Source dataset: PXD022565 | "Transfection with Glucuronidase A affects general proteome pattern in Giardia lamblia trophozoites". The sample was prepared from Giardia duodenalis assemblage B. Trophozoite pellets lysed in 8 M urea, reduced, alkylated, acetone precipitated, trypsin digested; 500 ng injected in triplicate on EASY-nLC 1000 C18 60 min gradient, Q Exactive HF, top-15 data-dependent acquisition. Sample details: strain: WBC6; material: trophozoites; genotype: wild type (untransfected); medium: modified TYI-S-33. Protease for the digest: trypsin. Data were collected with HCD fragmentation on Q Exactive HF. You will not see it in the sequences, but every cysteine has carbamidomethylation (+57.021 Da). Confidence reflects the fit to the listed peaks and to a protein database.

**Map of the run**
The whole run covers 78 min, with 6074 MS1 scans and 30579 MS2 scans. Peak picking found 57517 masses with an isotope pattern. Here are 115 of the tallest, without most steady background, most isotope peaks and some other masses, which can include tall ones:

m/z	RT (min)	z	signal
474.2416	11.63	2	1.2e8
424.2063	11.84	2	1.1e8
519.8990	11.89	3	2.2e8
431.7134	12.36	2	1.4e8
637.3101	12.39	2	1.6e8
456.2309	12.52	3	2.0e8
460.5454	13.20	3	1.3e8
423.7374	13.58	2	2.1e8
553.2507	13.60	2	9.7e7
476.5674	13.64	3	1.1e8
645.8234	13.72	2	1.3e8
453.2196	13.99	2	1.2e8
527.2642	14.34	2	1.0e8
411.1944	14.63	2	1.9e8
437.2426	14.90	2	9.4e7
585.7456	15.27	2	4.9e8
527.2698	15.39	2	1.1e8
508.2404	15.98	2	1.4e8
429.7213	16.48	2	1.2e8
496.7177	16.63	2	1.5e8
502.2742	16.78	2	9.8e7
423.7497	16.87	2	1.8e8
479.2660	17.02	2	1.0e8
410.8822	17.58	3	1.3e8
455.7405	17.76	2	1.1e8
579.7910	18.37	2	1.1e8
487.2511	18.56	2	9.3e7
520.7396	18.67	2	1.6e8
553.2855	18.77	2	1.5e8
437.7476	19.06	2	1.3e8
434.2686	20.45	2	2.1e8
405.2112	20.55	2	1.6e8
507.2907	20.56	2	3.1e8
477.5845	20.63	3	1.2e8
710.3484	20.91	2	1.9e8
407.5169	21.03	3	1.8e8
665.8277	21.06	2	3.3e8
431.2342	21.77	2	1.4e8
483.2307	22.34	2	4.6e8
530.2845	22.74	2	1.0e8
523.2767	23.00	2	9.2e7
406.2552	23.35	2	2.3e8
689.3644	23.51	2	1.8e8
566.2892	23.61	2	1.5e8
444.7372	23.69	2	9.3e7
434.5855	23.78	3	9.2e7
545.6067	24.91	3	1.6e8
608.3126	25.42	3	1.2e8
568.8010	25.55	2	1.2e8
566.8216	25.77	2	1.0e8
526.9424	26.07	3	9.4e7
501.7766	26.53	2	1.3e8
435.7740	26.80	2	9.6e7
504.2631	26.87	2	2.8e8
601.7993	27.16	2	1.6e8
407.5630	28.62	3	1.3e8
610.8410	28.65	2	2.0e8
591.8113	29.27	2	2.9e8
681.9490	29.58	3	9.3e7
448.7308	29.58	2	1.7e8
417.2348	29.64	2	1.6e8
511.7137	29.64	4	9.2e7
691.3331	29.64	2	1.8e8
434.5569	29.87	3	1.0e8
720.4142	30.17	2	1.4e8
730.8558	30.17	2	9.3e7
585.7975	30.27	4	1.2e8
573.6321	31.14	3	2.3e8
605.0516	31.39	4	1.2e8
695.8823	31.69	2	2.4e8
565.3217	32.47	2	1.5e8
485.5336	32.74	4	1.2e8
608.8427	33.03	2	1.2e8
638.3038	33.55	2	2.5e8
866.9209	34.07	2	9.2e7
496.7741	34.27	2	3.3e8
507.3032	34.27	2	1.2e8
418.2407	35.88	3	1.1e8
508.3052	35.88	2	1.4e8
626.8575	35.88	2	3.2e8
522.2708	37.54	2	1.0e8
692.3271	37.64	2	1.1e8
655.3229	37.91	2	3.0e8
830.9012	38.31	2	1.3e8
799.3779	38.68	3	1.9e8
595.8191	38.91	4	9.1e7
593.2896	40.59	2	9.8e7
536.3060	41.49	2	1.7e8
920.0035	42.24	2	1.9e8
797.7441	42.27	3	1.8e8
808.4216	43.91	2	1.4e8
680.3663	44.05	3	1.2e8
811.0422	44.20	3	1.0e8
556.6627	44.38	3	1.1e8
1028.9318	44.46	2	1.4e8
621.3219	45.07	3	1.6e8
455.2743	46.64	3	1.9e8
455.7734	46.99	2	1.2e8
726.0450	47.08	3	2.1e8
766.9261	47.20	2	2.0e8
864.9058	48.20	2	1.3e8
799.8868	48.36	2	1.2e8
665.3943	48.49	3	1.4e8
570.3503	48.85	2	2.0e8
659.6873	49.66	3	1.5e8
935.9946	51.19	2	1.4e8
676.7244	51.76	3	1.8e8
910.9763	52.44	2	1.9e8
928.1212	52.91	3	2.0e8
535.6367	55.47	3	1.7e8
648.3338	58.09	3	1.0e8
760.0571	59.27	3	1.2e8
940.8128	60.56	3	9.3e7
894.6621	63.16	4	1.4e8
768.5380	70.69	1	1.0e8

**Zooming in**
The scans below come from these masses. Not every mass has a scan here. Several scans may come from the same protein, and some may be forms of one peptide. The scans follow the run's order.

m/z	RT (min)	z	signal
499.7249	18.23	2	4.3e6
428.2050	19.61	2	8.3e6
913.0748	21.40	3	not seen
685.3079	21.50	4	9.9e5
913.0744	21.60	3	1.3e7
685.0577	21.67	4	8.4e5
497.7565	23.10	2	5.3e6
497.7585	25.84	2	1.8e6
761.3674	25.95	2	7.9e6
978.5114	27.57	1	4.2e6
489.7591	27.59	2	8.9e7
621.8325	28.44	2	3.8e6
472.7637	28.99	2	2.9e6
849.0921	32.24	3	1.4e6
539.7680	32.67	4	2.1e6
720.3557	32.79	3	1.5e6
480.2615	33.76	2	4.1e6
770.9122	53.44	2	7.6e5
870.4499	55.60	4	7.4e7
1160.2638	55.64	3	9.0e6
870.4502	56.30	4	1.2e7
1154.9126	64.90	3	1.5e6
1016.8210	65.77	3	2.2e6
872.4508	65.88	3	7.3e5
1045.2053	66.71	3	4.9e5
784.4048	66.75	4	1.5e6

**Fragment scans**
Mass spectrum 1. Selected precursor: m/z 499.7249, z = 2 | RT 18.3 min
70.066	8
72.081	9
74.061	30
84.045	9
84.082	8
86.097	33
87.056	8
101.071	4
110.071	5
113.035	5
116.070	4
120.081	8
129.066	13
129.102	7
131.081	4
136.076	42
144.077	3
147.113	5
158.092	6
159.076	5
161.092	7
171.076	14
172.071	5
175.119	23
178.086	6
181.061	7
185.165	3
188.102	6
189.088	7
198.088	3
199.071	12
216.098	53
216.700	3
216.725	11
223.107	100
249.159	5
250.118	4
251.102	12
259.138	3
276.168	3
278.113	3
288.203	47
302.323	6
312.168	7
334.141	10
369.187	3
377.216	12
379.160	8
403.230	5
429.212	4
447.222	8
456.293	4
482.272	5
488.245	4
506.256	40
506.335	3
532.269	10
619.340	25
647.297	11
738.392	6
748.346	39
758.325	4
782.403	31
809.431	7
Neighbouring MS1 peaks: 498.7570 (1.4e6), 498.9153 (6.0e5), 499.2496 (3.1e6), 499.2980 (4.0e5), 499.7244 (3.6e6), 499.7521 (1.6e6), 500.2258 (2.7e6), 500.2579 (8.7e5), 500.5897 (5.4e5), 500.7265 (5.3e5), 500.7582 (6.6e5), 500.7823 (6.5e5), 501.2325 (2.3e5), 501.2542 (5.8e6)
Peaks accounted for: 175.119 is y1 +R, 288.203 is y2 +L, 403.230 is y3 +D, 532.269 is y4 +E, 647.297 is y5 +D, 748.346 is y6 +T, 251.102 is b2 +SY, 158.092 is y1-NH3, 334.141 is b3-H2O, 223.107 is a2, 74.061 is imm. T, 84.045 is imm. E-H2O, 86.097 is imm. L/I, 136.076 is imm. Y
Proposed peptide: SYTDEDLR
Posterior probability: 0.99

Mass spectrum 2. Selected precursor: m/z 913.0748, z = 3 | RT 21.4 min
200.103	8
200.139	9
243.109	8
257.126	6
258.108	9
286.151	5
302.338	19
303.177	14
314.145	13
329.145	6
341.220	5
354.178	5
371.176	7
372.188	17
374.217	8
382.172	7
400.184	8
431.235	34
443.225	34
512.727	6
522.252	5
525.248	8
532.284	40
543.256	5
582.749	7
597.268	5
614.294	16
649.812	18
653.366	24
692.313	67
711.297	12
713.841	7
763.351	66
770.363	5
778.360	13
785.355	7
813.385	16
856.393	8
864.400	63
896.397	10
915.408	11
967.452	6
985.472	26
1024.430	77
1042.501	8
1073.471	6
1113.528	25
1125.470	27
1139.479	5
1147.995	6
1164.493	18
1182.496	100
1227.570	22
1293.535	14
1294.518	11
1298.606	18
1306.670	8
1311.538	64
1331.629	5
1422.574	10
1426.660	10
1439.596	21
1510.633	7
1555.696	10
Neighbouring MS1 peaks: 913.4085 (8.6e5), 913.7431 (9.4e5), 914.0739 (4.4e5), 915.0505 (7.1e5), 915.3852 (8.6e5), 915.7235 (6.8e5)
Peaks accounted for: 303.177 is y2 +QR, 374.217 is y3 +A, 431.235 is y4 +G, 532.284 is y5 +T, 692.313 is y6 +C, 763.351 is y7 +A, 864.400 is y8 +T, 1024.430 is y9 +C, 512.727 is y9 2+, 1125.470 is y10 +T, 1182.496 is y11 +G, 1311.538 is y12 +E, 1439.596 is y13 +Q, 1510.633 is y14 +A, 1147.995 is y22 2+, 200.139 is b2 +AK, 372.188 is b4 +GD, 443.225 is b5 +A, 653.366 is b7 +PL, 813.385 is b8 +C, 985.472 is b10 +TA, 1042.501 is b11 +G, 1113.528 is b12 +A, 1227.570 is b13 +N, 614.294 is b13 2+, 1298.606 is b14 +A, 649.812 is b14 2+, 1426.660 is b15 +Q, 713.841 is b15 2+, 1555.696 is b16 +E, 778.360 is b16 2+, 286.151 is y2-NH3, 1164.493 is y11-H2O, 582.749 is y11-H2O 2+, 1293.535 is y12-H2O, 1294.518 is y12-NH3, 1422.574 is y13-NH3, 711.297 is y13-H2O 2+, 1139.479 is y22-NH3 2+, 354.178 is b4-H2O, 967.452 is b10-H2O, 200.103 is int AQ, 243.109 is int GAN, 257.126 is int ANA, 258.108 is int QE, 314.145 is int NAQ, 329.145 is int AQE, 371.176 is int PLC, 543.256 is int PLCTA
Proposed peptide: AKGDAPLCTAGANAQEGTCTACTGAQR
Posterior probability: 0.99

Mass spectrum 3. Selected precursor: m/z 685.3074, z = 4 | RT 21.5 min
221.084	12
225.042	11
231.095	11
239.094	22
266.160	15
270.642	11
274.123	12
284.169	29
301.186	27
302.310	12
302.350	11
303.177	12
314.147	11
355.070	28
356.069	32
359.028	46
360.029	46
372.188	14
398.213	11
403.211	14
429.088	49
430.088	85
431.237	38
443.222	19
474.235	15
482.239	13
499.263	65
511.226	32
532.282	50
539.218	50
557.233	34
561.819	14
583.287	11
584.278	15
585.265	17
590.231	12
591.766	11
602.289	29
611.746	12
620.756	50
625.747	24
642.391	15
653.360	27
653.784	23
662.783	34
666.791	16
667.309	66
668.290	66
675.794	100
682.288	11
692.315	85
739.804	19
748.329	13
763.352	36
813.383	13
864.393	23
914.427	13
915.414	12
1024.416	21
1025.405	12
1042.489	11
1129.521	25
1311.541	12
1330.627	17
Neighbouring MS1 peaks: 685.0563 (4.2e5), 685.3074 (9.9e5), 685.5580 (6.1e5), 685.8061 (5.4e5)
Peaks accounted for: 303.177 is y2 +QR, 431.237 is y4 +GA, 532.282 is y5 +T, 692.315 is y6 +C, 763.352 is y7 +A, 864.393 is y8 +T, 1024.416 is y9 +C, 1311.541 is y12 +EGT, 372.188 is b4, 443.222 is b5 +A, 270.642 is b6 2+ +P, 653.360 is b7 +L, 813.383 is b8 +C, 914.427 is b9 +T, 1042.489 is b11 +AG, 314.147 is int NAQ
Proposed peptide: AKGDAPLCTAGANAQEGTCTACTGAQR picked at isotope +1
Posterior probability: 0.95

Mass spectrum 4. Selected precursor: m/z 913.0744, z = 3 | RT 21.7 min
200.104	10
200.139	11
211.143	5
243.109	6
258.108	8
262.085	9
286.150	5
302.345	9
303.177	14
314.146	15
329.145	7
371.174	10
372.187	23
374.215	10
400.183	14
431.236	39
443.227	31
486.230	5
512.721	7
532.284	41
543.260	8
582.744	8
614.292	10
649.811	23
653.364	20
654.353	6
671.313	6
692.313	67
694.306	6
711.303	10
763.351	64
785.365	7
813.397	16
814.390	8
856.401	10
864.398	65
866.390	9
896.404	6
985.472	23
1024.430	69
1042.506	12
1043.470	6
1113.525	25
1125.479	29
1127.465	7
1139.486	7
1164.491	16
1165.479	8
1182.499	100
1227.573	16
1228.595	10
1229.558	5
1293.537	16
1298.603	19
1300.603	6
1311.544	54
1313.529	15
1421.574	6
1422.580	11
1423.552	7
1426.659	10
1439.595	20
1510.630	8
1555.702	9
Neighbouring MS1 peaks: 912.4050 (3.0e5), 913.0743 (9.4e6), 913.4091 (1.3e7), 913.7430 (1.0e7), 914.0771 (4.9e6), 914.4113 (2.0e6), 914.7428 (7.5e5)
The same precursor as scan 2 and at about the same time. The peaks in common include that scan's y8, y9, y9 2+, y10, y11, y12, y13 and y14.
Peaks accounted for: 303.177 is y2 +QR, 374.215 is y3 +A, 431.236 is y4 +G, 532.284 is y5 +T, 692.313 is y6 +C, 763.351 is y7 +A, 864.398 is y8 +T, 1024.430 is y9 +C, 512.721 is y9 2+, 1125.479 is y10 +T, 1182.499 is y11 +G, 1311.544 is y12 +E, 1439.595 is y13 +Q, 1510.630 is y14 +A, 200.139 is b2 +AK, 372.187 is b4 +GD, 443.227 is b5 +A, 653.364 is b7 +PL, 813.397 is b8 +C, 985.472 is b10 +TA, 1042.506 is b11 +G, 1113.525 is b12 +A, 1227.573 is b13 +N, 614.292 is b13 2+, 1298.603 is b14 +A, 649.811 is b14 2+, 1426.659 is b15 +Q, 1555.702 is b16 +E, 286.150 is y2-NH3, 1164.491 is y11-H2O, 1165.479 is y11-NH3, 582.744 is y11-H2O 2+, 1293.537 is y12-H2O, 1421.574 is y13-H2O, 1422.580 is y13-NH3, 711.303 is y13-H2O 2+, 1139.486 is y22-NH3 2+, 200.104 is int AQ, 211.143 is int PL, 243.109 is int GAN, 258.108 is int QE, 262.085 is int CT, 314.146 is int NAQ, 329.145 is int AQE, 371.174 is int PLC, 543.260 is int PLCTA
Proposed peptide: AKGDAPLCTAGANAQEGTCTACTGAQR
Posterior probability: 0.99

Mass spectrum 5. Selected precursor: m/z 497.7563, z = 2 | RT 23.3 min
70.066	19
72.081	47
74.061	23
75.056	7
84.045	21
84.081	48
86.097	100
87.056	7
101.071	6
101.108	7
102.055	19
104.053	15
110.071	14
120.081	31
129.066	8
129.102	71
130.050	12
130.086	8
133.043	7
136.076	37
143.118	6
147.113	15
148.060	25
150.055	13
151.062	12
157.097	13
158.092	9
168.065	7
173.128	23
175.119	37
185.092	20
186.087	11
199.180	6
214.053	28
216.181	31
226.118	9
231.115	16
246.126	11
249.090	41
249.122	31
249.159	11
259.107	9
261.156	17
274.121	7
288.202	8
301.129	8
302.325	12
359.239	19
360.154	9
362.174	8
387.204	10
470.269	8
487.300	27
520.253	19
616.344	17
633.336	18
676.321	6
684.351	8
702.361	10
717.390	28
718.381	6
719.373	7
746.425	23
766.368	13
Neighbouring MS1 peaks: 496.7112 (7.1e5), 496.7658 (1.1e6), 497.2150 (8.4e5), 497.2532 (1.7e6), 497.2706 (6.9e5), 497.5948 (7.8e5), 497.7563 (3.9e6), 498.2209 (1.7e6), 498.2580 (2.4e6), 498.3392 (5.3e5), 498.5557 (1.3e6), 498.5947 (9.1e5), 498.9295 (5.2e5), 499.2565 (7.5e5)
Peaks accounted for: 147.113 is y1 +K, 261.156 is y2 +N, 520.253 is y4 +CV, 633.336 is y5 +I, 746.425 is y6 +I, 249.090 is b2 +TM(ox), 362.174 is b3 +I, 129.102 is y1-H2O, 130.086 is y1-NH3, 185.092 is b2-CH4SO, 74.061 is a1, 387.204 is int IIC, 72.081 is imm. V, 84.081 is imm. K-NH3, 86.097 is imm. L/I, 87.056 is imm. N, 101.108 is imm. K, 104.053 is imm. M, 133.043 is imm. C(cam)
Proposed peptide: TM(ox)IICVNK
Posterior probability: 0.99

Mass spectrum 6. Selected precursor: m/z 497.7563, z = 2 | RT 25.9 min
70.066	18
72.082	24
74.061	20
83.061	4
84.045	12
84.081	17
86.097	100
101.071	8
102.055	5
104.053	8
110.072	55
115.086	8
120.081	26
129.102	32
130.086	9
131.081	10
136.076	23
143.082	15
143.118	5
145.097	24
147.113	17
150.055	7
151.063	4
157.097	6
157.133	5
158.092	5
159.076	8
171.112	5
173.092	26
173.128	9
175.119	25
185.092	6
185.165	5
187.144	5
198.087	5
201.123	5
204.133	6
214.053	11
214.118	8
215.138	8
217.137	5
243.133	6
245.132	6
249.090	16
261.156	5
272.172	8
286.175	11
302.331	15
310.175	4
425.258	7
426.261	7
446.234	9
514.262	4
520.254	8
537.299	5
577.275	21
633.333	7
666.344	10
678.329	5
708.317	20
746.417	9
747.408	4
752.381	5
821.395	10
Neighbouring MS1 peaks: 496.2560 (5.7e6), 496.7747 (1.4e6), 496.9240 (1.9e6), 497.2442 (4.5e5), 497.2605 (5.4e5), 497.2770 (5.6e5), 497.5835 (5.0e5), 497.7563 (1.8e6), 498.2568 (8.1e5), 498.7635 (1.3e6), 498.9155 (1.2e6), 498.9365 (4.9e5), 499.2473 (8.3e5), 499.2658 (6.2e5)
The same precursor as scan 5, but 3 min later. Shared peaks include that scan's b2, y1, y2, y4, y5 and y6.
Peaks accounted for: 147.113 is y1 +K, 261.156 is y2 +N, 520.254 is y4 +CV, 633.333 is y5 +I, 746.417 is y6 +I, 249.090 is b2 +TM(ox), 129.102 is y1-H2O, 130.086 is y1-NH3, 185.092 is b2-CH4SO, 74.061 is a1, 72.082 is imm. V, 84.081 is imm. K-NH3, 86.097 is imm. L/I, 104.053 is imm. M
Proposed peptide: TM(ox)IICVNK
Posterior probability: 0.99
Further peaks fit a co-eluting peptide: TALMMAAER, 2+, precursor 497.25. Ions: 173.092 is b2, 175.119 is y1, 286.175 is b3, 446.234 is y4, 577.275 is y5, 708.317 is y6, 821.395 is y7

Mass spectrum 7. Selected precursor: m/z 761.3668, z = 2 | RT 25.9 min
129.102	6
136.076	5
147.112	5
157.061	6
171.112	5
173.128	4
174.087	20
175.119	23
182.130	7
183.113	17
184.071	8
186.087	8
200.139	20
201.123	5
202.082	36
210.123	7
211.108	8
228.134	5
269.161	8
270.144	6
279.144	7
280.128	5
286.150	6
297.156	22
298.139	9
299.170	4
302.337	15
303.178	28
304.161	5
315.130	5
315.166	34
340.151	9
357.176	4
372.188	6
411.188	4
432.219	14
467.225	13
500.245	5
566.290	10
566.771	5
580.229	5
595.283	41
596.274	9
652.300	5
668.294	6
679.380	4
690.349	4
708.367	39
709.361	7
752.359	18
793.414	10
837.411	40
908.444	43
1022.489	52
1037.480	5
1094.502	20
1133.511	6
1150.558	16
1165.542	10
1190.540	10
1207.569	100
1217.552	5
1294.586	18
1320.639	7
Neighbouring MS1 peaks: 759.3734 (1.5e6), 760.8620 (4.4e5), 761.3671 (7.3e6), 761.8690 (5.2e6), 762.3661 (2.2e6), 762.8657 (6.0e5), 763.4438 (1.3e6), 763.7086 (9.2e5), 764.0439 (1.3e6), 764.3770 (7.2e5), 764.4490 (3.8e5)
Peaks accounted for: 175.119 is y1 +R, 303.178 is y2 +Q, 432.219 is y3 +E, 595.283 is y4 +Y, 708.367 is y5 +L, 837.411 is y6 +E, 908.444 is y7 +A, 1022.489 is y8 +N, 1150.558 is y9 +Q, 1207.569 is y10 +G, 1320.639 is y11 +L, 202.082 is b2 +NS, 315.166 is b3 +L, 372.188 is b4 +G, 500.245 is b5 +Q, 286.150 is y2-NH3, 690.349 is y5-H2O, 1133.511 is y9-NH3, 566.771 is y9-H2O 2+, 1190.540 is y10-NH3, 184.071 is b2-H2O, 297.156 is b3-H2O, 298.139 is b3-NH3, 596.274 is b6-H2O, 668.294 is b7-NH3, 174.087 is a2, 752.359 is precursor-H2O 2+, 171.112 is int LG, 173.128 is int SL-CO, 183.113 is int SL-H2O, 186.087 is int GQ, 201.123 is int SL, 299.170 is int LGQ, 315.130 is int NAE, 136.076 is imm. Y
Proposed peptide: NSLGQNAELYEQR
Posterior probability: 0.99
Further peaks fit a co-eluting peptide: QVEAGEDNIVYER, 2+, precursor 761.36. Ions: 228.134 is b2, 304.161 is y2, 357.176 is b3, 467.225 is y3, 566.290 is y4, 679.380 is y5, 793.414 is y6, 1165.542 is y10, 1294.586 is y11

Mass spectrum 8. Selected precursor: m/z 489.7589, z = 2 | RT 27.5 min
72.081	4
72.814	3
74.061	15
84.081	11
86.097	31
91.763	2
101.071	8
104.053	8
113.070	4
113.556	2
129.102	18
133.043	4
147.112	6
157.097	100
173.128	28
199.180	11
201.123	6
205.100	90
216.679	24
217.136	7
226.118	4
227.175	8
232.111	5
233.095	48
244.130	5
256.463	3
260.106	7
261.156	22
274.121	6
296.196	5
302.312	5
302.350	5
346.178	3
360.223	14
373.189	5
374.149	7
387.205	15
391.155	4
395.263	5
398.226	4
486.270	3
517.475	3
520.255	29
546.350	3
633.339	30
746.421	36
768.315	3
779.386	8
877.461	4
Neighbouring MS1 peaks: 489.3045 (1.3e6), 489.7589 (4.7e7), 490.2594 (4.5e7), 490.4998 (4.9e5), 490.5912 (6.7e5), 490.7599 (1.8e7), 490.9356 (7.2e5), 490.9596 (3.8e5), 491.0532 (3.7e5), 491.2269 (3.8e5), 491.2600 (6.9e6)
Compared with scan 5, the neutral mass is about 15.99 Da lighter. Shared peaks include scan 5's y1, y2, y4, y5 and y6. Shifted by that mass: that scan's b2 to 233.095, b3 to 346.178.
Peaks accounted for: 147.112 is y1 +K, 261.156 is y2 +N, 360.223 is y3 +V, 520.255 is y4 +C, 633.339 is y5 +I, 746.421 is y6 +I, 877.461 is y7 +M, 233.095 is b2 +TM, 346.178 is b3 +I, 129.102 is y1-H2O, 244.130 is y2-NH3, 74.061 is a1, 205.100 is a2, 199.180 is int II-CO, 227.175 is int II, 232.111 is int CV-CO, 260.106 is int CV, 274.121 is int IC, 373.189 is int ICV, 374.149 is int CVN, 387.205 is int IIC, 72.081 is imm. V, 84.081 is imm. K-NH3, 86.097 is imm. L/I, 104.053 is imm. M, 133.043 is imm. C(cam)
Proposed peptide: TMIICVNK
Posterior probability: 0.99

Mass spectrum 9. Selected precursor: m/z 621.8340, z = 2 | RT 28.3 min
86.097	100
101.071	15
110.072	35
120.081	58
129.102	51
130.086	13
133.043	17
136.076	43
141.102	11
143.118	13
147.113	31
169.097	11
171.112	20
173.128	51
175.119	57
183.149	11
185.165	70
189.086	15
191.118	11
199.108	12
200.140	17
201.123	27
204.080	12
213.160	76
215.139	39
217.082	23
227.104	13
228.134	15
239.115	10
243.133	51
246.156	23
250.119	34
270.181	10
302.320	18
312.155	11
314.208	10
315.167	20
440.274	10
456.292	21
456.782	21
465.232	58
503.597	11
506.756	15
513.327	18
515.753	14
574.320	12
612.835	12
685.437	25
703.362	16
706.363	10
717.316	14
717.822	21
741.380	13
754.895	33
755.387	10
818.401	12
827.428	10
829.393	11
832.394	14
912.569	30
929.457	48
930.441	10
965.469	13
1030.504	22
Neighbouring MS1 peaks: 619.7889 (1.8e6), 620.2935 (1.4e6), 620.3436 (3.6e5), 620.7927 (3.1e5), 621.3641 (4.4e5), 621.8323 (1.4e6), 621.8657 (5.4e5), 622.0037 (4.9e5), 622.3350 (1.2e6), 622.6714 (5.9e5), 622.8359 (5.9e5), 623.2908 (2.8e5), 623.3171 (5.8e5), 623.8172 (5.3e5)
Peaks accounted for: 147.113 is y1 +K, 574.320 is y5, 703.362 is y6 +E, 929.457 is y8 +PE, 465.232 is y8 2+, 1030.504 is y9 +T, 515.753 is y9 2+, 213.160 is b2 +VL, 314.208 is b3 +T, 129.102 is y1-H2O, 130.086 is y1-NH3, 315.167 is y3-NH3, 185.165 is a2, 86.097 is imm. L/I
Proposed peptide: VLTPEEIEANK
Posterior probability: 0.99

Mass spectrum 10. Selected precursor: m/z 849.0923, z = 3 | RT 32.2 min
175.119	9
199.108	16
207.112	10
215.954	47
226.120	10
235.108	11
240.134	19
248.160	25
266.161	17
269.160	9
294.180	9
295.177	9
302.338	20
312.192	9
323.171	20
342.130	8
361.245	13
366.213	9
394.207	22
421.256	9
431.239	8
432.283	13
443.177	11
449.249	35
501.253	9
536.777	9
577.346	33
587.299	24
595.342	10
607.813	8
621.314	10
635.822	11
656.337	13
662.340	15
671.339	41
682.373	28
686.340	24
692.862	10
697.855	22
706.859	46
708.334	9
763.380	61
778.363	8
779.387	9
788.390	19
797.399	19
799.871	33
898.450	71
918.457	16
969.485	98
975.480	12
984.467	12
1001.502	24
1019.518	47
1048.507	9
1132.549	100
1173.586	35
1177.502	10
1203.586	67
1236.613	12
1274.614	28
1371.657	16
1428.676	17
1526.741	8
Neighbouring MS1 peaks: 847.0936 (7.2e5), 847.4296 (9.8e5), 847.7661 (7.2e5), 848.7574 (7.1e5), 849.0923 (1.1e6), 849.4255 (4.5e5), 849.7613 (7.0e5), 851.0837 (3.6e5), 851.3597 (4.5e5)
Peaks accounted for: 248.160 is y2 +TK, 361.245 is y3 +L, 432.283 is y4 +A, 595.342 is y5 +Y, 682.373 is y6 +S, 797.399 is y7 +D, 898.450 is y8 +T, 969.485 is y9 +A, 1132.549 is y10 +Y, 1203.586 is y11 +A, 1274.614 is y12 +A, 1371.657 is y13 +P, 686.340 is y13 2+, 1428.676 is y14 +G, 763.380 is y15 2+ +P, 984.467 is y19 2+, 1048.507 is y20 2+ +K, 199.108 is b2 +TP, 312.192 is b3 +L, 449.249 is b4 +H, 577.346 is b5 +K, 918.457 is b8 +PED, 1019.518 is b9 +T, 1173.586 is b11 +PG, 587.299 is b11 2+, 635.822 is b12 2+ +P, 671.339 is b13 2+ +A, 706.859 is b14 2+ +A, 788.390 is b15 2+ +Y, 779.387 is y7-H2O, 294.180 is b3-H2O, 431.239 is b4-H2O, 1001.502 is b9-H2O, 501.253 is b9-H2O 2+, 662.340 is b13-H2O 2+, 697.855 is b14-H2O 2+, 421.256 is a4, 207.112 is int AY-CO, 226.120 is int GPA, 235.108 is int AY, 240.134 is int PAA, 266.161 is int HK, 323.171 is int PGPA, 342.130 is int PED, 394.207 is int PGPAA, 443.177 is int PEDT
Proposed peptide: TPLHKPEDTPGPAAYATDSYALTK picked at isotope +1
Posterior probability: 0.99

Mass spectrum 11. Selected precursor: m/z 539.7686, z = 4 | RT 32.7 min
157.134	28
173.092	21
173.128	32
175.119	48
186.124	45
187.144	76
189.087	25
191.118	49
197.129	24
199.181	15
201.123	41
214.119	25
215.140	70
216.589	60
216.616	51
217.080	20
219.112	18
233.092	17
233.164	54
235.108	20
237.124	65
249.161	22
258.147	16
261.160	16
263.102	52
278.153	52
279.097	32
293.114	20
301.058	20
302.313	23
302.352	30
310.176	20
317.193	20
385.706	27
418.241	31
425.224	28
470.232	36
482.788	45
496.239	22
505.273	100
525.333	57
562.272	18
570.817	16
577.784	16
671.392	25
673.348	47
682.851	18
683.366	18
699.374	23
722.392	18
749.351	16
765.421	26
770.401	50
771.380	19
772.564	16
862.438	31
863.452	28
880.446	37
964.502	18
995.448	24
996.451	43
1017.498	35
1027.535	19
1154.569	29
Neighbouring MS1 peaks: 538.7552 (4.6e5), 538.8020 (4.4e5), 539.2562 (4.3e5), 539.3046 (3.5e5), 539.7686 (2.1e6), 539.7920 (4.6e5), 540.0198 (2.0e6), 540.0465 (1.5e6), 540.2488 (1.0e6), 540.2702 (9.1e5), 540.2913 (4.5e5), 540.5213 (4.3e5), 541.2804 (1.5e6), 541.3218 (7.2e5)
Peaks accounted for: 175.119 is y1 +R, 317.193 is y3 +AA, 418.241 is y4 +T, 505.273 is y5 +S, 765.421 is y7 +FI, 880.446 is y8 +D, 1017.498 is y9 +H, 1154.569 is y10 +H, 577.784 is y10 2+, 682.851 is y12 2+ +PI, 215.140 is b2 +LT, 862.438 is y8-H2O, 197.129 is b2-H2O, 187.144 is a2
Proposed peptide: LTYDANNPIHHDFISTAAR
Posterior probability: 0.99

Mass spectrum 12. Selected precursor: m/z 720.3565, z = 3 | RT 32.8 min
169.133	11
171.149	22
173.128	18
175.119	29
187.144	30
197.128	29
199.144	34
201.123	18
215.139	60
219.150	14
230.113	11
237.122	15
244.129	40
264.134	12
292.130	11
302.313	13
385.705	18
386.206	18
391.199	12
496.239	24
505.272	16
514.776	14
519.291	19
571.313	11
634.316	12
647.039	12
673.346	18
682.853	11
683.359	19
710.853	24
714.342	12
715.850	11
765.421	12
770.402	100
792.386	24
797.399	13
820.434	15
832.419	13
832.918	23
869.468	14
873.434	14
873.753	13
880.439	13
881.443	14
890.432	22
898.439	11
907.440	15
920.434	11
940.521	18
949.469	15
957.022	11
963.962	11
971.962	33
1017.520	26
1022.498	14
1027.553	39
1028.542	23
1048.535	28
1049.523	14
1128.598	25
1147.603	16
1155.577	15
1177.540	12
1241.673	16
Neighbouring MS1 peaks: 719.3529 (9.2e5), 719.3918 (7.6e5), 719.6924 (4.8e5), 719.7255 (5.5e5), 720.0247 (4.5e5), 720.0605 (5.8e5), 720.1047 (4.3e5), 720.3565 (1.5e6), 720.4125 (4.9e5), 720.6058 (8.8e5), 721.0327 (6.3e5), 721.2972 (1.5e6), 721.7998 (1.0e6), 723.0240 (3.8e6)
Peaks accounted for: 175.119 is y1 +R, 505.272 is y5, 765.421 is y7 +FI, 880.439 is y8 +D, 1017.520 is y9 +H, 682.853 is y12 2+ +PIH, 832.419 is y15 2+ +ANN, 215.139 is b2 +LT, 920.434 is b16 2+, 197.128 is b2-H2O, 187.144 is a2, 683.359 is y12 2+ M+1, 832.918 is y15 2+ M+1, 881.443 is y8 M+1
Proposed peptide: LTYDANNPIHHDFISTAAR picked at isotope +3
Posterior probability: 0.45
Competing matches: LTYDAN(deam)NPIHHDFISTAAR picked at isotope +2, probability 0.30; LTYDANN(deam)PIHHDFISTAAR picked at isotope +2, probability 0.20
A deamidated peptide is hard to tell from a heavier isotope of the unmodified one.

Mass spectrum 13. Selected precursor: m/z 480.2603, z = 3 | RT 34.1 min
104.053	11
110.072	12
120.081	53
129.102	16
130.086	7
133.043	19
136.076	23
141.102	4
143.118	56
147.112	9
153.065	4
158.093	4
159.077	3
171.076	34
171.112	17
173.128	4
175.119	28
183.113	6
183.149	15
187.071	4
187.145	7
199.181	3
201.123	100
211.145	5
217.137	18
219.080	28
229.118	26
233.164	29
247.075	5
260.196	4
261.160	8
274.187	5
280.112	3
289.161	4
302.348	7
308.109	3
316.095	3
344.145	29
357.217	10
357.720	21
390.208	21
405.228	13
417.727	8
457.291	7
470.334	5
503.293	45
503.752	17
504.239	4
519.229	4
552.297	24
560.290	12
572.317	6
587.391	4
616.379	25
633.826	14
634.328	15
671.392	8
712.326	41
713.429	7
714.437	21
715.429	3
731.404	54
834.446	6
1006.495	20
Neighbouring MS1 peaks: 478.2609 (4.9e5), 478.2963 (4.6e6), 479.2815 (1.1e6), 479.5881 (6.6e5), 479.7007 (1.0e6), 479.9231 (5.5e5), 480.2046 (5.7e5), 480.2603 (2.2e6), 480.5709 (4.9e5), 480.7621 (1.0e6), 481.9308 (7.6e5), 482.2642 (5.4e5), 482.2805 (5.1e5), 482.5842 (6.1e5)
Peaks accounted for: 147.112 is y1 +K, 457.291 is y4 +RGP, 572.317 is y5 +D, 671.392 is y6 +V, 834.446 is y7 +Y, 417.727 is y7 2+, 1006.495 is y9 +GD, 503.752 is y9 2+, 560.290 is y10 2+ +L, 633.826 is y11 2+ +F, 171.112 is b2 +AV, 129.102 is y1-H2O, 130.086 is y1-NH3, 143.118 is a2, 120.081 is imm. F, 136.076 is imm. Y, 634.328 is y11 2+ M+1
Proposed peptide: AVFLGDYVDRGPK picked at isotope +2
Posterior probability: 0.99

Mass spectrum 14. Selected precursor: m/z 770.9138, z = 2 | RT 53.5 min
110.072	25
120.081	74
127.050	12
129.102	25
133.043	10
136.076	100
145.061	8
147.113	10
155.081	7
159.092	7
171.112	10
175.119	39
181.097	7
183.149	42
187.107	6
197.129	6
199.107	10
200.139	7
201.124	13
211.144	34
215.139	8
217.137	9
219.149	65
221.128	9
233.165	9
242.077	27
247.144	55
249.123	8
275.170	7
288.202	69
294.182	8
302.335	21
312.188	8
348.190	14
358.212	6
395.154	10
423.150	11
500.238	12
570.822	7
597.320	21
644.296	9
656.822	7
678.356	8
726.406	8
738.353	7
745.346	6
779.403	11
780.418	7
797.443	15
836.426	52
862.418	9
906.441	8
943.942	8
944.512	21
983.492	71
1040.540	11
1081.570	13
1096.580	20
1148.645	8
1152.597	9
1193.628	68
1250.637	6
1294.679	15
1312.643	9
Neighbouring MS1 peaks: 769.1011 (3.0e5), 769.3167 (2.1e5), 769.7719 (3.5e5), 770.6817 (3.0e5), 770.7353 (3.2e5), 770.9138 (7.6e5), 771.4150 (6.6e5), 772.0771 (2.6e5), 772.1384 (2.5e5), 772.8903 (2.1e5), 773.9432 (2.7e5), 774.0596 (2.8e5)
Peaks accounted for: 175.119 is y1 +R, 288.202 is y2 +I, 678.356 is y5 +FQD, 779.403 is y6 +T, 836.426 is y7 +G, 983.492 is y8 +F, 1096.580 is y9 +L, 1193.628 is y10 +P, 597.320 is y10 2+, 1294.679 is y11 +T, 247.144 is b2 +FV, 348.190 is b3 +T, 219.149 is a2, 171.112 is int TP-CO, 181.097 is int TP-H2O, 183.149 is int PL-CO, 199.107 is int TP, 201.124 is int VT, 211.144 is int PL, 221.128 is int TF-CO, 249.123 is int TF, 358.212 is int PLF, 120.081 is imm. F
Proposed peptide: FVTPLFGTFQDIR
Posterior probability: 0.99

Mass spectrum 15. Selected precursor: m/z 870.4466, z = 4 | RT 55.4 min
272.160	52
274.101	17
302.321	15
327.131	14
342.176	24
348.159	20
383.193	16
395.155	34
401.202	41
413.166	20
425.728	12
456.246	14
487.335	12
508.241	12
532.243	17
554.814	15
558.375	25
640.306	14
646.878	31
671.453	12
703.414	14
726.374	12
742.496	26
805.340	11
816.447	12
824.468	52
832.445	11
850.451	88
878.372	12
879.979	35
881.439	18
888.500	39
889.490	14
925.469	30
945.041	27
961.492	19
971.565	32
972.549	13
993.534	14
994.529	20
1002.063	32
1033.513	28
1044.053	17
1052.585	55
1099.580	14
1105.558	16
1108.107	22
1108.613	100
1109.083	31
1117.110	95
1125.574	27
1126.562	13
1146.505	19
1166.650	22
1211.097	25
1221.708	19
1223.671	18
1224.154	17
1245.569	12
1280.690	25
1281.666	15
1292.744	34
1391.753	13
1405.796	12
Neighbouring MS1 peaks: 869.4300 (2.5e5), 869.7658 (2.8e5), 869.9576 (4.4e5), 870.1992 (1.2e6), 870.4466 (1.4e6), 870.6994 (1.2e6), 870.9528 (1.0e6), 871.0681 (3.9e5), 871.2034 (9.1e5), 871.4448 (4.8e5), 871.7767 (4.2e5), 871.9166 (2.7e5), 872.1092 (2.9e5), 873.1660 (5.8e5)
Peaks accounted for: 487.335 is y4, 558.375 is y5 +A, 671.453 is y6 +I, 742.496 is y7 +A, 971.565 is y9 +ND, 1108.613 is y10 +H, 554.814 is y10 2+, 1221.708 is y11 +I, 1292.744 is y12 +A, 646.878 is y12 2+, 703.414 is y13 2+ +I, 824.468 is y15 2+ +NQ, 888.500 is y16 2+ +Q, 945.041 is y17 2+ +L, 1002.063 is y18 2+ +N, 1052.585 is y19 2+ +T, 1117.110 is y20 2+ +E, 1166.650 is y21 2+ +V, 1223.671 is y22 2+ +N, 272.160 is b3 +SLA, 401.202 is b4 +E, 532.243 is b5 +M, 805.340 is b8 +GDT, 879.979 is y16-NH3 2+, 993.534 is y18-NH3 2+, 1108.107 is y20-H2O 2+, 383.193 is b4-H2O, 274.101 is int GDT
Proposed peptide: SLAEMGDTLDNVETNLQNQIAIHNDAIAALRK
Posterior probability: 0.90
Competing matches: SLAEMGDTLNNVETNLQNQIAIHNDAIAALRK picked at isotope +1, probability 0.10
More than one peptide fits the precursor and some of the fragments.

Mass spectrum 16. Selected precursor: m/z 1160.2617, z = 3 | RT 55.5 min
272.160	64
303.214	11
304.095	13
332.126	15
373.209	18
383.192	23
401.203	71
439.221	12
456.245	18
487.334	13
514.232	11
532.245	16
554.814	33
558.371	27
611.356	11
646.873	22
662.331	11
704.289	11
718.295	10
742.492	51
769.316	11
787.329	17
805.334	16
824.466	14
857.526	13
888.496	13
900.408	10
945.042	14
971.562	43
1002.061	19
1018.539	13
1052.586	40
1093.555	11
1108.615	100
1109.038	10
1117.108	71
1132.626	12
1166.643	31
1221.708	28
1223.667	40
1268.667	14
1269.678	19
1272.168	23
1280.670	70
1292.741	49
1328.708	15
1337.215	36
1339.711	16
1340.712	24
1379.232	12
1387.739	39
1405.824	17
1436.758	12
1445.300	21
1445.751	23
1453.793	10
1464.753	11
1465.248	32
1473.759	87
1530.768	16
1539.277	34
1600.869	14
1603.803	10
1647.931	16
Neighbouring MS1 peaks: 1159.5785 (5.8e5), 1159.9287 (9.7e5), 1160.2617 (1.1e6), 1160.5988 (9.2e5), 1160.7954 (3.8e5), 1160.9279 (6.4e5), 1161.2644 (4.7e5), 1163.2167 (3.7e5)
Peaks accounted for: 303.214 is y2 +RK, 487.334 is y4 +AL, 558.371 is y5 +A, 742.492 is y7 +AI, 857.526 is y8 +D, 971.562 is y9 +N, 1108.615 is y10 +H, 554.814 is y10 2+, 1221.708 is y11 +I, 611.356 is y11 2+, 1292.741 is y12 +A, 646.873 is y12 2+, 1405.824 is y13 +I, 1647.931 is y15 +NQ, 824.466 is y15 2+, 888.496 is y16 2+ +Q, 945.042 is y17 2+ +L, 1002.061 is y18 2+ +N, 1052.586 is y19 2+ +T, 1117.108 is y20 2+ +E, 1166.643 is y21 2+ +V, 1223.667 is y22 2+ +N, 1280.670 is y23 2+ +N, 1337.215 is y24 2+ +L, 1387.739 is y25 2+ +T, 1473.759 is y27 2+ +GD, 1539.277 is y28 2+ +M, 1603.803 is y29 2+ +E, 272.160 is b3 +SLA, 401.203 is b4 +E, 532.245 is b5 +M, 704.289 is b7 +GD, 805.334 is b8 +T, 1272.168 is y23-NH3 2+, 1328.708 is y24-NH3 2+, 1379.232 is y25-NH3 2+, 1436.758 is y26-NH3 2+, 1464.753 is y27-H2O 2+, 1465.248 is y27-NH3 2+, 1530.768 is y28-NH3 2+, 383.192 is b4-H2O, 514.232 is b5-H2O, 787.329 is b8-H2O, 900.408 is b9-H2O, 373.209 is a4, 304.095 is int MGD, 332.126 is int AEM
Proposed peptide: SLAEMGDTLNNVETNLQNQIAIHNDAIAALRK picked at isotope +1
Posterior probability: 0.90

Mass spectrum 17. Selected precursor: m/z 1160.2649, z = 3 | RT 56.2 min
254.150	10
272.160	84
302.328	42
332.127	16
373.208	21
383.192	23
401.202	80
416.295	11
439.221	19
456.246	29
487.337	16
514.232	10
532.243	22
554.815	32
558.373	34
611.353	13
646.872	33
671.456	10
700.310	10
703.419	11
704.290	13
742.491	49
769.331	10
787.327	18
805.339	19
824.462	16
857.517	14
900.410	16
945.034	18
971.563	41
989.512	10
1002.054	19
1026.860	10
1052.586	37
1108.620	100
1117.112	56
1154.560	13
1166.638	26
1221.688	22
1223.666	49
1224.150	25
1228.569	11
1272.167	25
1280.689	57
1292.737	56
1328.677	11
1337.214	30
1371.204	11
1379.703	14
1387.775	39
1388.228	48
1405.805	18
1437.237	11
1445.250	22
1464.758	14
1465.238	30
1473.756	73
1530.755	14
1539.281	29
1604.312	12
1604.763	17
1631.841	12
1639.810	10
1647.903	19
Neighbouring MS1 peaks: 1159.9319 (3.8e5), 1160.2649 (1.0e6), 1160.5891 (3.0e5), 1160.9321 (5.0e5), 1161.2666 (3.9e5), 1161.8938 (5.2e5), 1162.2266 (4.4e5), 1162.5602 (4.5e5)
Peaks accounted for: 416.295 is y3 +LRK, 487.337 is y4 +A, 558.373 is y5 +A, 671.456 is y6 +I, 742.491 is y7 +A, 857.517 is y8 +D, 971.563 is y9 +N, 1108.620 is y10 +H, 554.815 is y10 2+, 1221.688 is y11 +I, 611.353 is y11 2+, 1292.737 is y12 +A, 646.872 is y12 2+, 1405.805 is y13 +I, 703.419 is y13 2+, 1647.903 is y15 +NQ, 824.462 is y15 2+, 945.034 is y17 2+ +LQ, 1002.054 is y18 2+ +N, 1052.586 is y19 2+ +T, 1117.112 is y20 2+ +E, 1166.638 is y21 2+ +V, 1223.666 is y22 2+ +N, 1280.689 is y23 2+ +N, 1337.214 is y24 2+ +L, 1387.775 is y25 2+ +T, 1445.250 is y26 2+ +D, 1473.756 is y27 2+ +G, 1539.281 is y28 2+ +M, 272.160 is b3 +SLA, 401.202 is b4 +E, 532.243 is b5 +M, 704.290 is b7 +GD, 805.339 is b8 +T, 1272.167 is y23-NH3 2+, 1464.758 is y27-H2O 2+, 1465.238 is y27-NH3 2+, 1530.755 is y28-NH3 2+, 254.150 is b3-H2O, 383.192 is b4-H2O, 514.232 is b5-H2O, 787.327 is b8-H2O, 900.410 is b9-H2O, 1228.569 is b12-NH3, 373.208 is a4, 332.127 is int AEM
Proposed peptide: SLAEMGDTLNNVETNLQNQIAIHNDAIAALRK picked at isotope +1
Posterior probability: 0.90

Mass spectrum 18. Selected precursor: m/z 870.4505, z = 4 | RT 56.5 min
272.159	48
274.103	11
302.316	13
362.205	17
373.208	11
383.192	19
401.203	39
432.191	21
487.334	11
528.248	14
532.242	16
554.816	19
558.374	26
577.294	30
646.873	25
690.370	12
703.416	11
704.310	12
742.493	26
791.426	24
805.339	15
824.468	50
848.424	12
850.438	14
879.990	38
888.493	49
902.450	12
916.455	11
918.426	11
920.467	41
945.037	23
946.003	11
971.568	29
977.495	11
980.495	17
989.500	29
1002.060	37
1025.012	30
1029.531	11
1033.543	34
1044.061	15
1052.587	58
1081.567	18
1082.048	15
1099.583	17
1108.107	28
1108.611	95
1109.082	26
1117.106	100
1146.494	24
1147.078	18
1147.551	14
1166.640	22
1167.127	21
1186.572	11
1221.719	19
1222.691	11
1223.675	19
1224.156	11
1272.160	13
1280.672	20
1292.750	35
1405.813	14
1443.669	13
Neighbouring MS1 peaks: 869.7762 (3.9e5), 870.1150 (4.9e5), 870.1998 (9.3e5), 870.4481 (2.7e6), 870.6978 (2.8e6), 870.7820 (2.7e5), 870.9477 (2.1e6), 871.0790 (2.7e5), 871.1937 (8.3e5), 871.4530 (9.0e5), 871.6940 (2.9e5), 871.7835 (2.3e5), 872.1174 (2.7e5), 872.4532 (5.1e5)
Peaks accounted for: 487.334 is y4, 558.374 is y5 +A, 742.493 is y7 +AI, 971.568 is y9 +ND, 1108.611 is y10 +H, 554.816 is y10 2+, 1221.719 is y11 +I, 1292.750 is y12 +A, 646.873 is y12 2+, 1405.813 is y13 +I, 703.416 is y13 2+, 824.468 is y15 2+ +NQ, 888.493 is y16 2+ +Q, 945.037 is y17 2+ +L, 1002.060 is y18 2+ +N, 1052.587 is y19 2+ +T, 1117.106 is y20 2+ +E, 1166.640 is y21 2+ +V, 1223.675 is y22 2+ +N, 1280.672 is y23 2+ +N, 272.159 is b3 +SLA, 401.203 is b4 +E, 532.242 is b5 +M, 805.339 is b8 +GDT, 918.426 is b9 +L, 1146.494 is b11 +NN, 879.990 is y16-NH3 2+, 1044.061 is y19-NH3 2+, 1108.107 is y20-H2O 2+, 1272.160 is y23-NH3 2+, 383.192 is b4-H2O, 373.208 is a4, 274.103 is int GDT
Proposed peptide: SLAEMGDTLNNVETNLQNQIAIHNDAIAALRK picked at isotope +1
Posterior probability: 0.85
Competing matches: SLAEMGDTLDNVETNLQNQIAIHNDAIAALRK, probability 0.05
More than one peptide fits the precursor and some of the fragments.

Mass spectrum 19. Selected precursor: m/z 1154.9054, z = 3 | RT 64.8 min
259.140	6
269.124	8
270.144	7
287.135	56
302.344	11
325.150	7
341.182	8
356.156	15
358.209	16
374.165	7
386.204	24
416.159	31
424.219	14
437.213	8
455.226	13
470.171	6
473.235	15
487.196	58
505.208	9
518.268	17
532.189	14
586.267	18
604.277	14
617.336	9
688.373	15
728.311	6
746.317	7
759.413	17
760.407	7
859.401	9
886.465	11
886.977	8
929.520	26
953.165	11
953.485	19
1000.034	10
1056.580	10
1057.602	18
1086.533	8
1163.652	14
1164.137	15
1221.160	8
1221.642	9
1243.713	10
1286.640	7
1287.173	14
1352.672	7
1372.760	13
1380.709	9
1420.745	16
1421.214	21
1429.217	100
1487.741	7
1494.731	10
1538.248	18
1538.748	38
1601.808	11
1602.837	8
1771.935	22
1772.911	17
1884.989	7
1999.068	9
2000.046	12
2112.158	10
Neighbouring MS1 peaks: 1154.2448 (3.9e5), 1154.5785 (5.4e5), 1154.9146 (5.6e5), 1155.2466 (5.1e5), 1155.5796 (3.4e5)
Peaks accounted for: 518.268 is y5, 617.336 is y6 +V, 688.373 is y7 +A, 759.413 is y8 +A, 929.520 is y10 +GL, 1057.602 is y11 +K, 1243.713 is y13 +SV, 1372.760 is y14 +E, 1601.808 is y16 +ND, 1771.935 is y18 +GL, 886.465 is y18 2+, 1884.989 is y19 +L, 1999.068 is y20 +N, 1000.034 is y20 2+, 2112.158 is y21 +L, 1056.580 is y21 2+, 1163.652 is y23 2+ +TI, 1221.160 is y24 2+ +D, 1380.709 is y27 2+ +GMM, 1429.217 is y28 2+ +P, 1494.731 is y29 2+ +M, 1538.248 is y30 2+ +S, 287.135 is b4, 386.204 is b5 +V, 473.235 is b6 +S, 604.277 is b7 +M, 1420.745 is y28-NH3 2+, 269.124 is b4-H2O, 455.226 is b6-H2O, 586.267 is b7-H2O, 259.140 is a4, 358.209 is a5, 532.189 is int PGMMD, 1538.748 is y30 2+ M+1
Proposed peptide: SGAAVSMPGMMDTILNLGLNDESVKGLAAVTGNAR picked at isotope +2
Posterior probability: 0.90

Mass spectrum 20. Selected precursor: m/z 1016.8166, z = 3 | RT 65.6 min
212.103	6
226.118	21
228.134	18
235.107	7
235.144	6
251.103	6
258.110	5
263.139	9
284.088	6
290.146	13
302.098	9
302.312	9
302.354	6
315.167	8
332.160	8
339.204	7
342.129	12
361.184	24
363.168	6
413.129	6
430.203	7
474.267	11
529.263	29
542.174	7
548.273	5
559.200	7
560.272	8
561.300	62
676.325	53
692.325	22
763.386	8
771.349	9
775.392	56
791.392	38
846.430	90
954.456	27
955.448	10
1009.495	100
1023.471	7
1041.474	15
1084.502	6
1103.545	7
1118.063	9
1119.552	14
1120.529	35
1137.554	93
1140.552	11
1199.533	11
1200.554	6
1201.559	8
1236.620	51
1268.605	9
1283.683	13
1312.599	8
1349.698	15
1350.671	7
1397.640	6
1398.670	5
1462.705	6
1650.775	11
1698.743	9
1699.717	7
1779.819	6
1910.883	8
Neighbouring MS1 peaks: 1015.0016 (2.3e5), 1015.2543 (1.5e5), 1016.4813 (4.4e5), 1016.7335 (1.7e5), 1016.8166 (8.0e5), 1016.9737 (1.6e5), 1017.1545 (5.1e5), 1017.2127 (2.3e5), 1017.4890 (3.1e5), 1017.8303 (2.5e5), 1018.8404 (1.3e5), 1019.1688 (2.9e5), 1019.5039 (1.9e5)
Peaks accounted for: 290.146 is y2 +DR, 361.184 is y3 +A, 474.267 is y4 +I, 561.300 is y5 +S, 676.325 is y6 +D, 775.392 is y7 +V, 846.430 is y8 +A, 1009.495 is y9 +Y, 1137.554 is y10 +Q, 1236.620 is y11 +V, 1349.698 is y12 +L, 1650.775 is y15 +GDE, 1779.819 is y16 +E, 315.167 is b3 +DKA, 529.263 is b5 +DV, 692.325 is b6 +Y, 791.392 is b7 +V, 954.456 is b8 +Y, 1041.474 is b9 +S, 1140.552 is b10 +V, 1268.605 is b11 +Q, 1397.640 is b12 +E, 1698.743 is b15 +GDE, 1910.883 is b17 +LV, 1119.552 is y10-H2O, 1120.529 is y10-NH3, 560.272 is y10-H2O 2+, 226.118 is b2-H2O, 1023.471 is b9-H2O, 228.134 is int VQ, 235.107 is int YA, 235.144 is int VY-CO, 251.103 is int YS, 258.110 is int QE, 263.139 is int VY, 284.088 is int EGD-H2O, 302.098 is int EGD, 363.168 is int QYA
Proposed peptide: DKADVYVYSVQEGDELVQYAVDSIADR picked at isotope +1
Posterior probability: 0.98

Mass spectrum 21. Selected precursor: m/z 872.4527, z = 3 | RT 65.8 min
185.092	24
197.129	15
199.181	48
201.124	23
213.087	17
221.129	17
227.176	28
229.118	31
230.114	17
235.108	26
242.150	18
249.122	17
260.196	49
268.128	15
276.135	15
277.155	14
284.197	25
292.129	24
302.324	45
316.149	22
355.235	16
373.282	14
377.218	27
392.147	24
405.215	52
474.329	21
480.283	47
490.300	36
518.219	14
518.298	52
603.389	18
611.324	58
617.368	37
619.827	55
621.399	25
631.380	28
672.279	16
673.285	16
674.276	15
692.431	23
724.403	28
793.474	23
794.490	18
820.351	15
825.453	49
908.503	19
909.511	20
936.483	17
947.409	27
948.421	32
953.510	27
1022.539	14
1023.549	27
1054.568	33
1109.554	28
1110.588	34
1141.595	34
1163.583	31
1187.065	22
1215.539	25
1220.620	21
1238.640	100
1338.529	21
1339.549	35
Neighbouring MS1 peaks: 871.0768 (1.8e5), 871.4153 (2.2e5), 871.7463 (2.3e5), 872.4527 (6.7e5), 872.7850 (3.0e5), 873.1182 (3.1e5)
Peaks accounted for: 260.196 is y2 +LK, 480.283 is y4 +GY, 611.324 is y5 +M, 724.403 is y6 +I, 825.453 is y7 +T, 953.510 is y8 +Q, 1054.568 is y9 +T, 1141.595 is y10 +S, 1238.640 is y11 +P, 619.827 is y11 2+, 227.176 is b2 +IL, 284.197 is b3 +G, 355.235 is b4 +A, 518.298 is b5 +Y, 631.380 is b6 +I, 936.483 is y8-NH3, 1220.620 is y11-H2O, 199.181 is a2, 490.300 is a5, 603.389 is a6, 185.092 is int PS, 201.124 is int SL, 213.087 is int DP, 229.118 is int VE, 230.114 is int TQ, 235.108 is int AY, 242.150 is int LGA, 277.155 is int YI, 292.129 is int GAY, 316.149 is int VES, 405.215 is int LGAY
Proposed peptide: ILGAYIVESLDSDPSTQTIMGYLK picked at isotope +1
Posterior probability: 0.99

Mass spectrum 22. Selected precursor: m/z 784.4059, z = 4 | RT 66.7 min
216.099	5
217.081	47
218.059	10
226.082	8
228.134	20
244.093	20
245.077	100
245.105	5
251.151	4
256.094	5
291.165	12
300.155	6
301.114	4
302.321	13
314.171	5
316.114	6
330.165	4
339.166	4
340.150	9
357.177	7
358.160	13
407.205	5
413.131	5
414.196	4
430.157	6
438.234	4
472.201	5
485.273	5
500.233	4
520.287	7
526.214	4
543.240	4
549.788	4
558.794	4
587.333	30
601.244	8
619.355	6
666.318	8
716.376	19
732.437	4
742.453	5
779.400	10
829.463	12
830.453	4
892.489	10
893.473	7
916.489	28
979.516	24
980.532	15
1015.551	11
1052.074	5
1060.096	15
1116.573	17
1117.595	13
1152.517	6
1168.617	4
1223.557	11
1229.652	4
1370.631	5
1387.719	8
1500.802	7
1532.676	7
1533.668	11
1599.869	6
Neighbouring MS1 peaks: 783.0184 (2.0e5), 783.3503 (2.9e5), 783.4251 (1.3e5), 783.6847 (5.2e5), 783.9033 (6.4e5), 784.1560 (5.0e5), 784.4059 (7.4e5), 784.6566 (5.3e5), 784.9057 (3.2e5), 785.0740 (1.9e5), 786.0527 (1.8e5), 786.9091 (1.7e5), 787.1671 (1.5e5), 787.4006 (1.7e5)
Peaks accounted for: 291.165 is y3 +SGK, 438.234 is y4 +F, 666.318 is y6 +NN, 779.400 is y7 +L, 892.489 is y8 +L, 979.516 is y9 +S, 1116.573 is y10 +H, 558.794 is y10 2+, 1229.652 is y11 +I, 1387.719 is y13 +GT, 1500.802 is y14 +I, 1599.869 is y15 +V, 1060.096 is y20 2+, 245.077 is b2 +DE, 358.160 is b3 +L, 472.201 is b4 +N, 601.244 is b5 +E, 549.788 is y10-H2O 2+, 340.150 is b3-H2O, 217.081 is a2, 330.165 is a3, 216.099 is int NE-CO, 226.082 is int NE-H2O, 228.134 is int LN, 244.093 is int NE, 251.151 is int HI, 300.155 is int GEL, 301.114 is int NEG, 316.114 is int EGE, 339.166 is int ELN-H2O, 357.177 is int ELN, 407.205 is int PTAH, 414.196 is int LNEG, 430.157 is int NEGE, 520.287 is int PTAHI, 619.355 is int PTAHIV
Proposed peptide: DELNEGELNPTAHIVIGTIHSLLNNFSGK picked at isotope +2
Posterior probability: 0.60
Competing matches: DELNEGELN(deam)PTAHIVIGTIHSLLNNFSGK picked at isotope +1, probability 0.35
A deamidated peptide is hard to tell from a heavier isotope of the unmodified one.

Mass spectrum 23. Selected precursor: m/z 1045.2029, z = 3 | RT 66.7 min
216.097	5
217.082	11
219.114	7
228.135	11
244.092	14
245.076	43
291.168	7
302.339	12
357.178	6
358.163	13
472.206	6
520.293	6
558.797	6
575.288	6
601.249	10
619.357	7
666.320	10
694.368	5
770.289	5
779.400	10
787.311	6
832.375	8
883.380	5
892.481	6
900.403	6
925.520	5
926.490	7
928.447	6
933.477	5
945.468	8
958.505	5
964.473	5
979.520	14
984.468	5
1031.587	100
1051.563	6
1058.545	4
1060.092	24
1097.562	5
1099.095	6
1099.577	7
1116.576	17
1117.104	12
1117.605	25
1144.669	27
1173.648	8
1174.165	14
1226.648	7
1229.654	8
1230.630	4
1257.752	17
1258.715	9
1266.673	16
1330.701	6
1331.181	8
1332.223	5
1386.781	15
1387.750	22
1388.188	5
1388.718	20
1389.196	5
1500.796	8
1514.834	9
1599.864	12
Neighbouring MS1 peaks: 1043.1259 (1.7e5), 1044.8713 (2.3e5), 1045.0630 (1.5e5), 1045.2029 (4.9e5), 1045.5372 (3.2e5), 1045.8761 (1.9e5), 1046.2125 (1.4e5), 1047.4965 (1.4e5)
Peaks accounted for: 291.168 is y3 +SGK, 666.320 is y6 +NNF, 779.400 is y7 +L, 892.481 is y8 +L, 979.520 is y9 +S, 1116.576 is y10 +H, 558.797 is y10 2+, 1229.654 is y11 +I, 1330.701 is y12 +T, 1387.750 is y13 +G, 694.368 is y13 2+, 1500.796 is y14 +I, 1599.864 is y15 +V, 925.520 is y17 2+ +HI, 1060.092 is y20 2+ +PTA, 1117.104 is y21 2+ +N, 1173.648 is y22 2+ +L, 1266.673 is y24 2+ +GE, 1331.181 is y25 2+ +E, 245.076 is b2 +DE, 358.163 is b3 +L, 472.206 is b4 +N, 601.249 is b5 +E, 787.311 is b7 +GE, 900.403 is b8 +L, 1051.563 is y20-NH3 2+, 770.289 is b7-NH3, 883.380 is b8-NH3, 217.082 is a2, 216.097 is int NE-CO, 228.135 is int LN, 244.092 is int NE, 357.178 is int ELN, 619.357 is int PTAHIV, 1117.605 is y21 2+ M+1
Proposed peptide: DELNEGELNPTAHIVIGTIHSLLNNFSGK picked at isotope +1
Posterior probability: 0.99

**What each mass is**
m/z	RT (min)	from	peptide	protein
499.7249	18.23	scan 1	SYTDEDLR	-
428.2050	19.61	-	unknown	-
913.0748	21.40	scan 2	AKGDAPLCTAGANAQEGTCTACTGAQR	-
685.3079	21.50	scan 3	AKGDAPLCTAGANAQEGTCTACTGAQR picked at isotope +1	-
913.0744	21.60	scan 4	AKGDAPLCTAGANAQEGTCTACTGAQR	-
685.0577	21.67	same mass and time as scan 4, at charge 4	AKGDAPLCTAGANAQEGTCTACTGAQR	-
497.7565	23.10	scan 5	TM(ox)IICVNK	-
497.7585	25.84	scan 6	TM(ox)IICVNK	-
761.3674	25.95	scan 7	NSLGQNAELYEQR	-
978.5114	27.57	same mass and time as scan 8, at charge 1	TMIICVNK	-
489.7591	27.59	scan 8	TMIICVNK	-
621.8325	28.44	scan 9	VLTPEEIEANK	-
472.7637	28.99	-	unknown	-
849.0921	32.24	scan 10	TPLHKPEDTPGPAAYATDSYALTK picked at isotope +1	-
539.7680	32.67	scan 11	LTYDANNPIHHDFISTAAR	-
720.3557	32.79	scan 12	LTYDANNPIHHDFISTAAR picked at isotope +3 (uncertain)	-
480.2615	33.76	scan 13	AVFLGDYVDRGPK picked at isotope +2	-
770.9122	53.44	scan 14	FVTPLFGTFQDIR	-
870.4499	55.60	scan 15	SLAEMGDTLDNVETNLQNQIAIHNDAIAALRK	-
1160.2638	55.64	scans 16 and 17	SLAEMGDTLNNVETNLQNQIAIHNDAIAALRK picked at isotope +1	Beta-giardin (A0A132NR71)
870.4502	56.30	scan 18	SLAEMGDTLNNVETNLQNQIAIHNDAIAALRK picked at isotope +1	Beta-giardin (A0A132NR71)
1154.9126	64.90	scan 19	SGAAVSMPGMMDTILNLGLNDESVKGLAAVTGNAR picked at isotope +2	-
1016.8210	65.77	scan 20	DKADVYVYSVQEGDELVQYAVDSIADR picked at isotope +1	-
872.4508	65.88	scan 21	ILGAYIVESLDSDPSTQTIMGYLK picked at isotope +1	-
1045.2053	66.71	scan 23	DELNEGELNPTAHIVIGTIHSLLNNFSGK picked at isotope +1	-
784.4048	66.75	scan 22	DELNEGELNPTAHIVIGTIHSLLNNFSGK picked at isotope +2 (uncertain)	-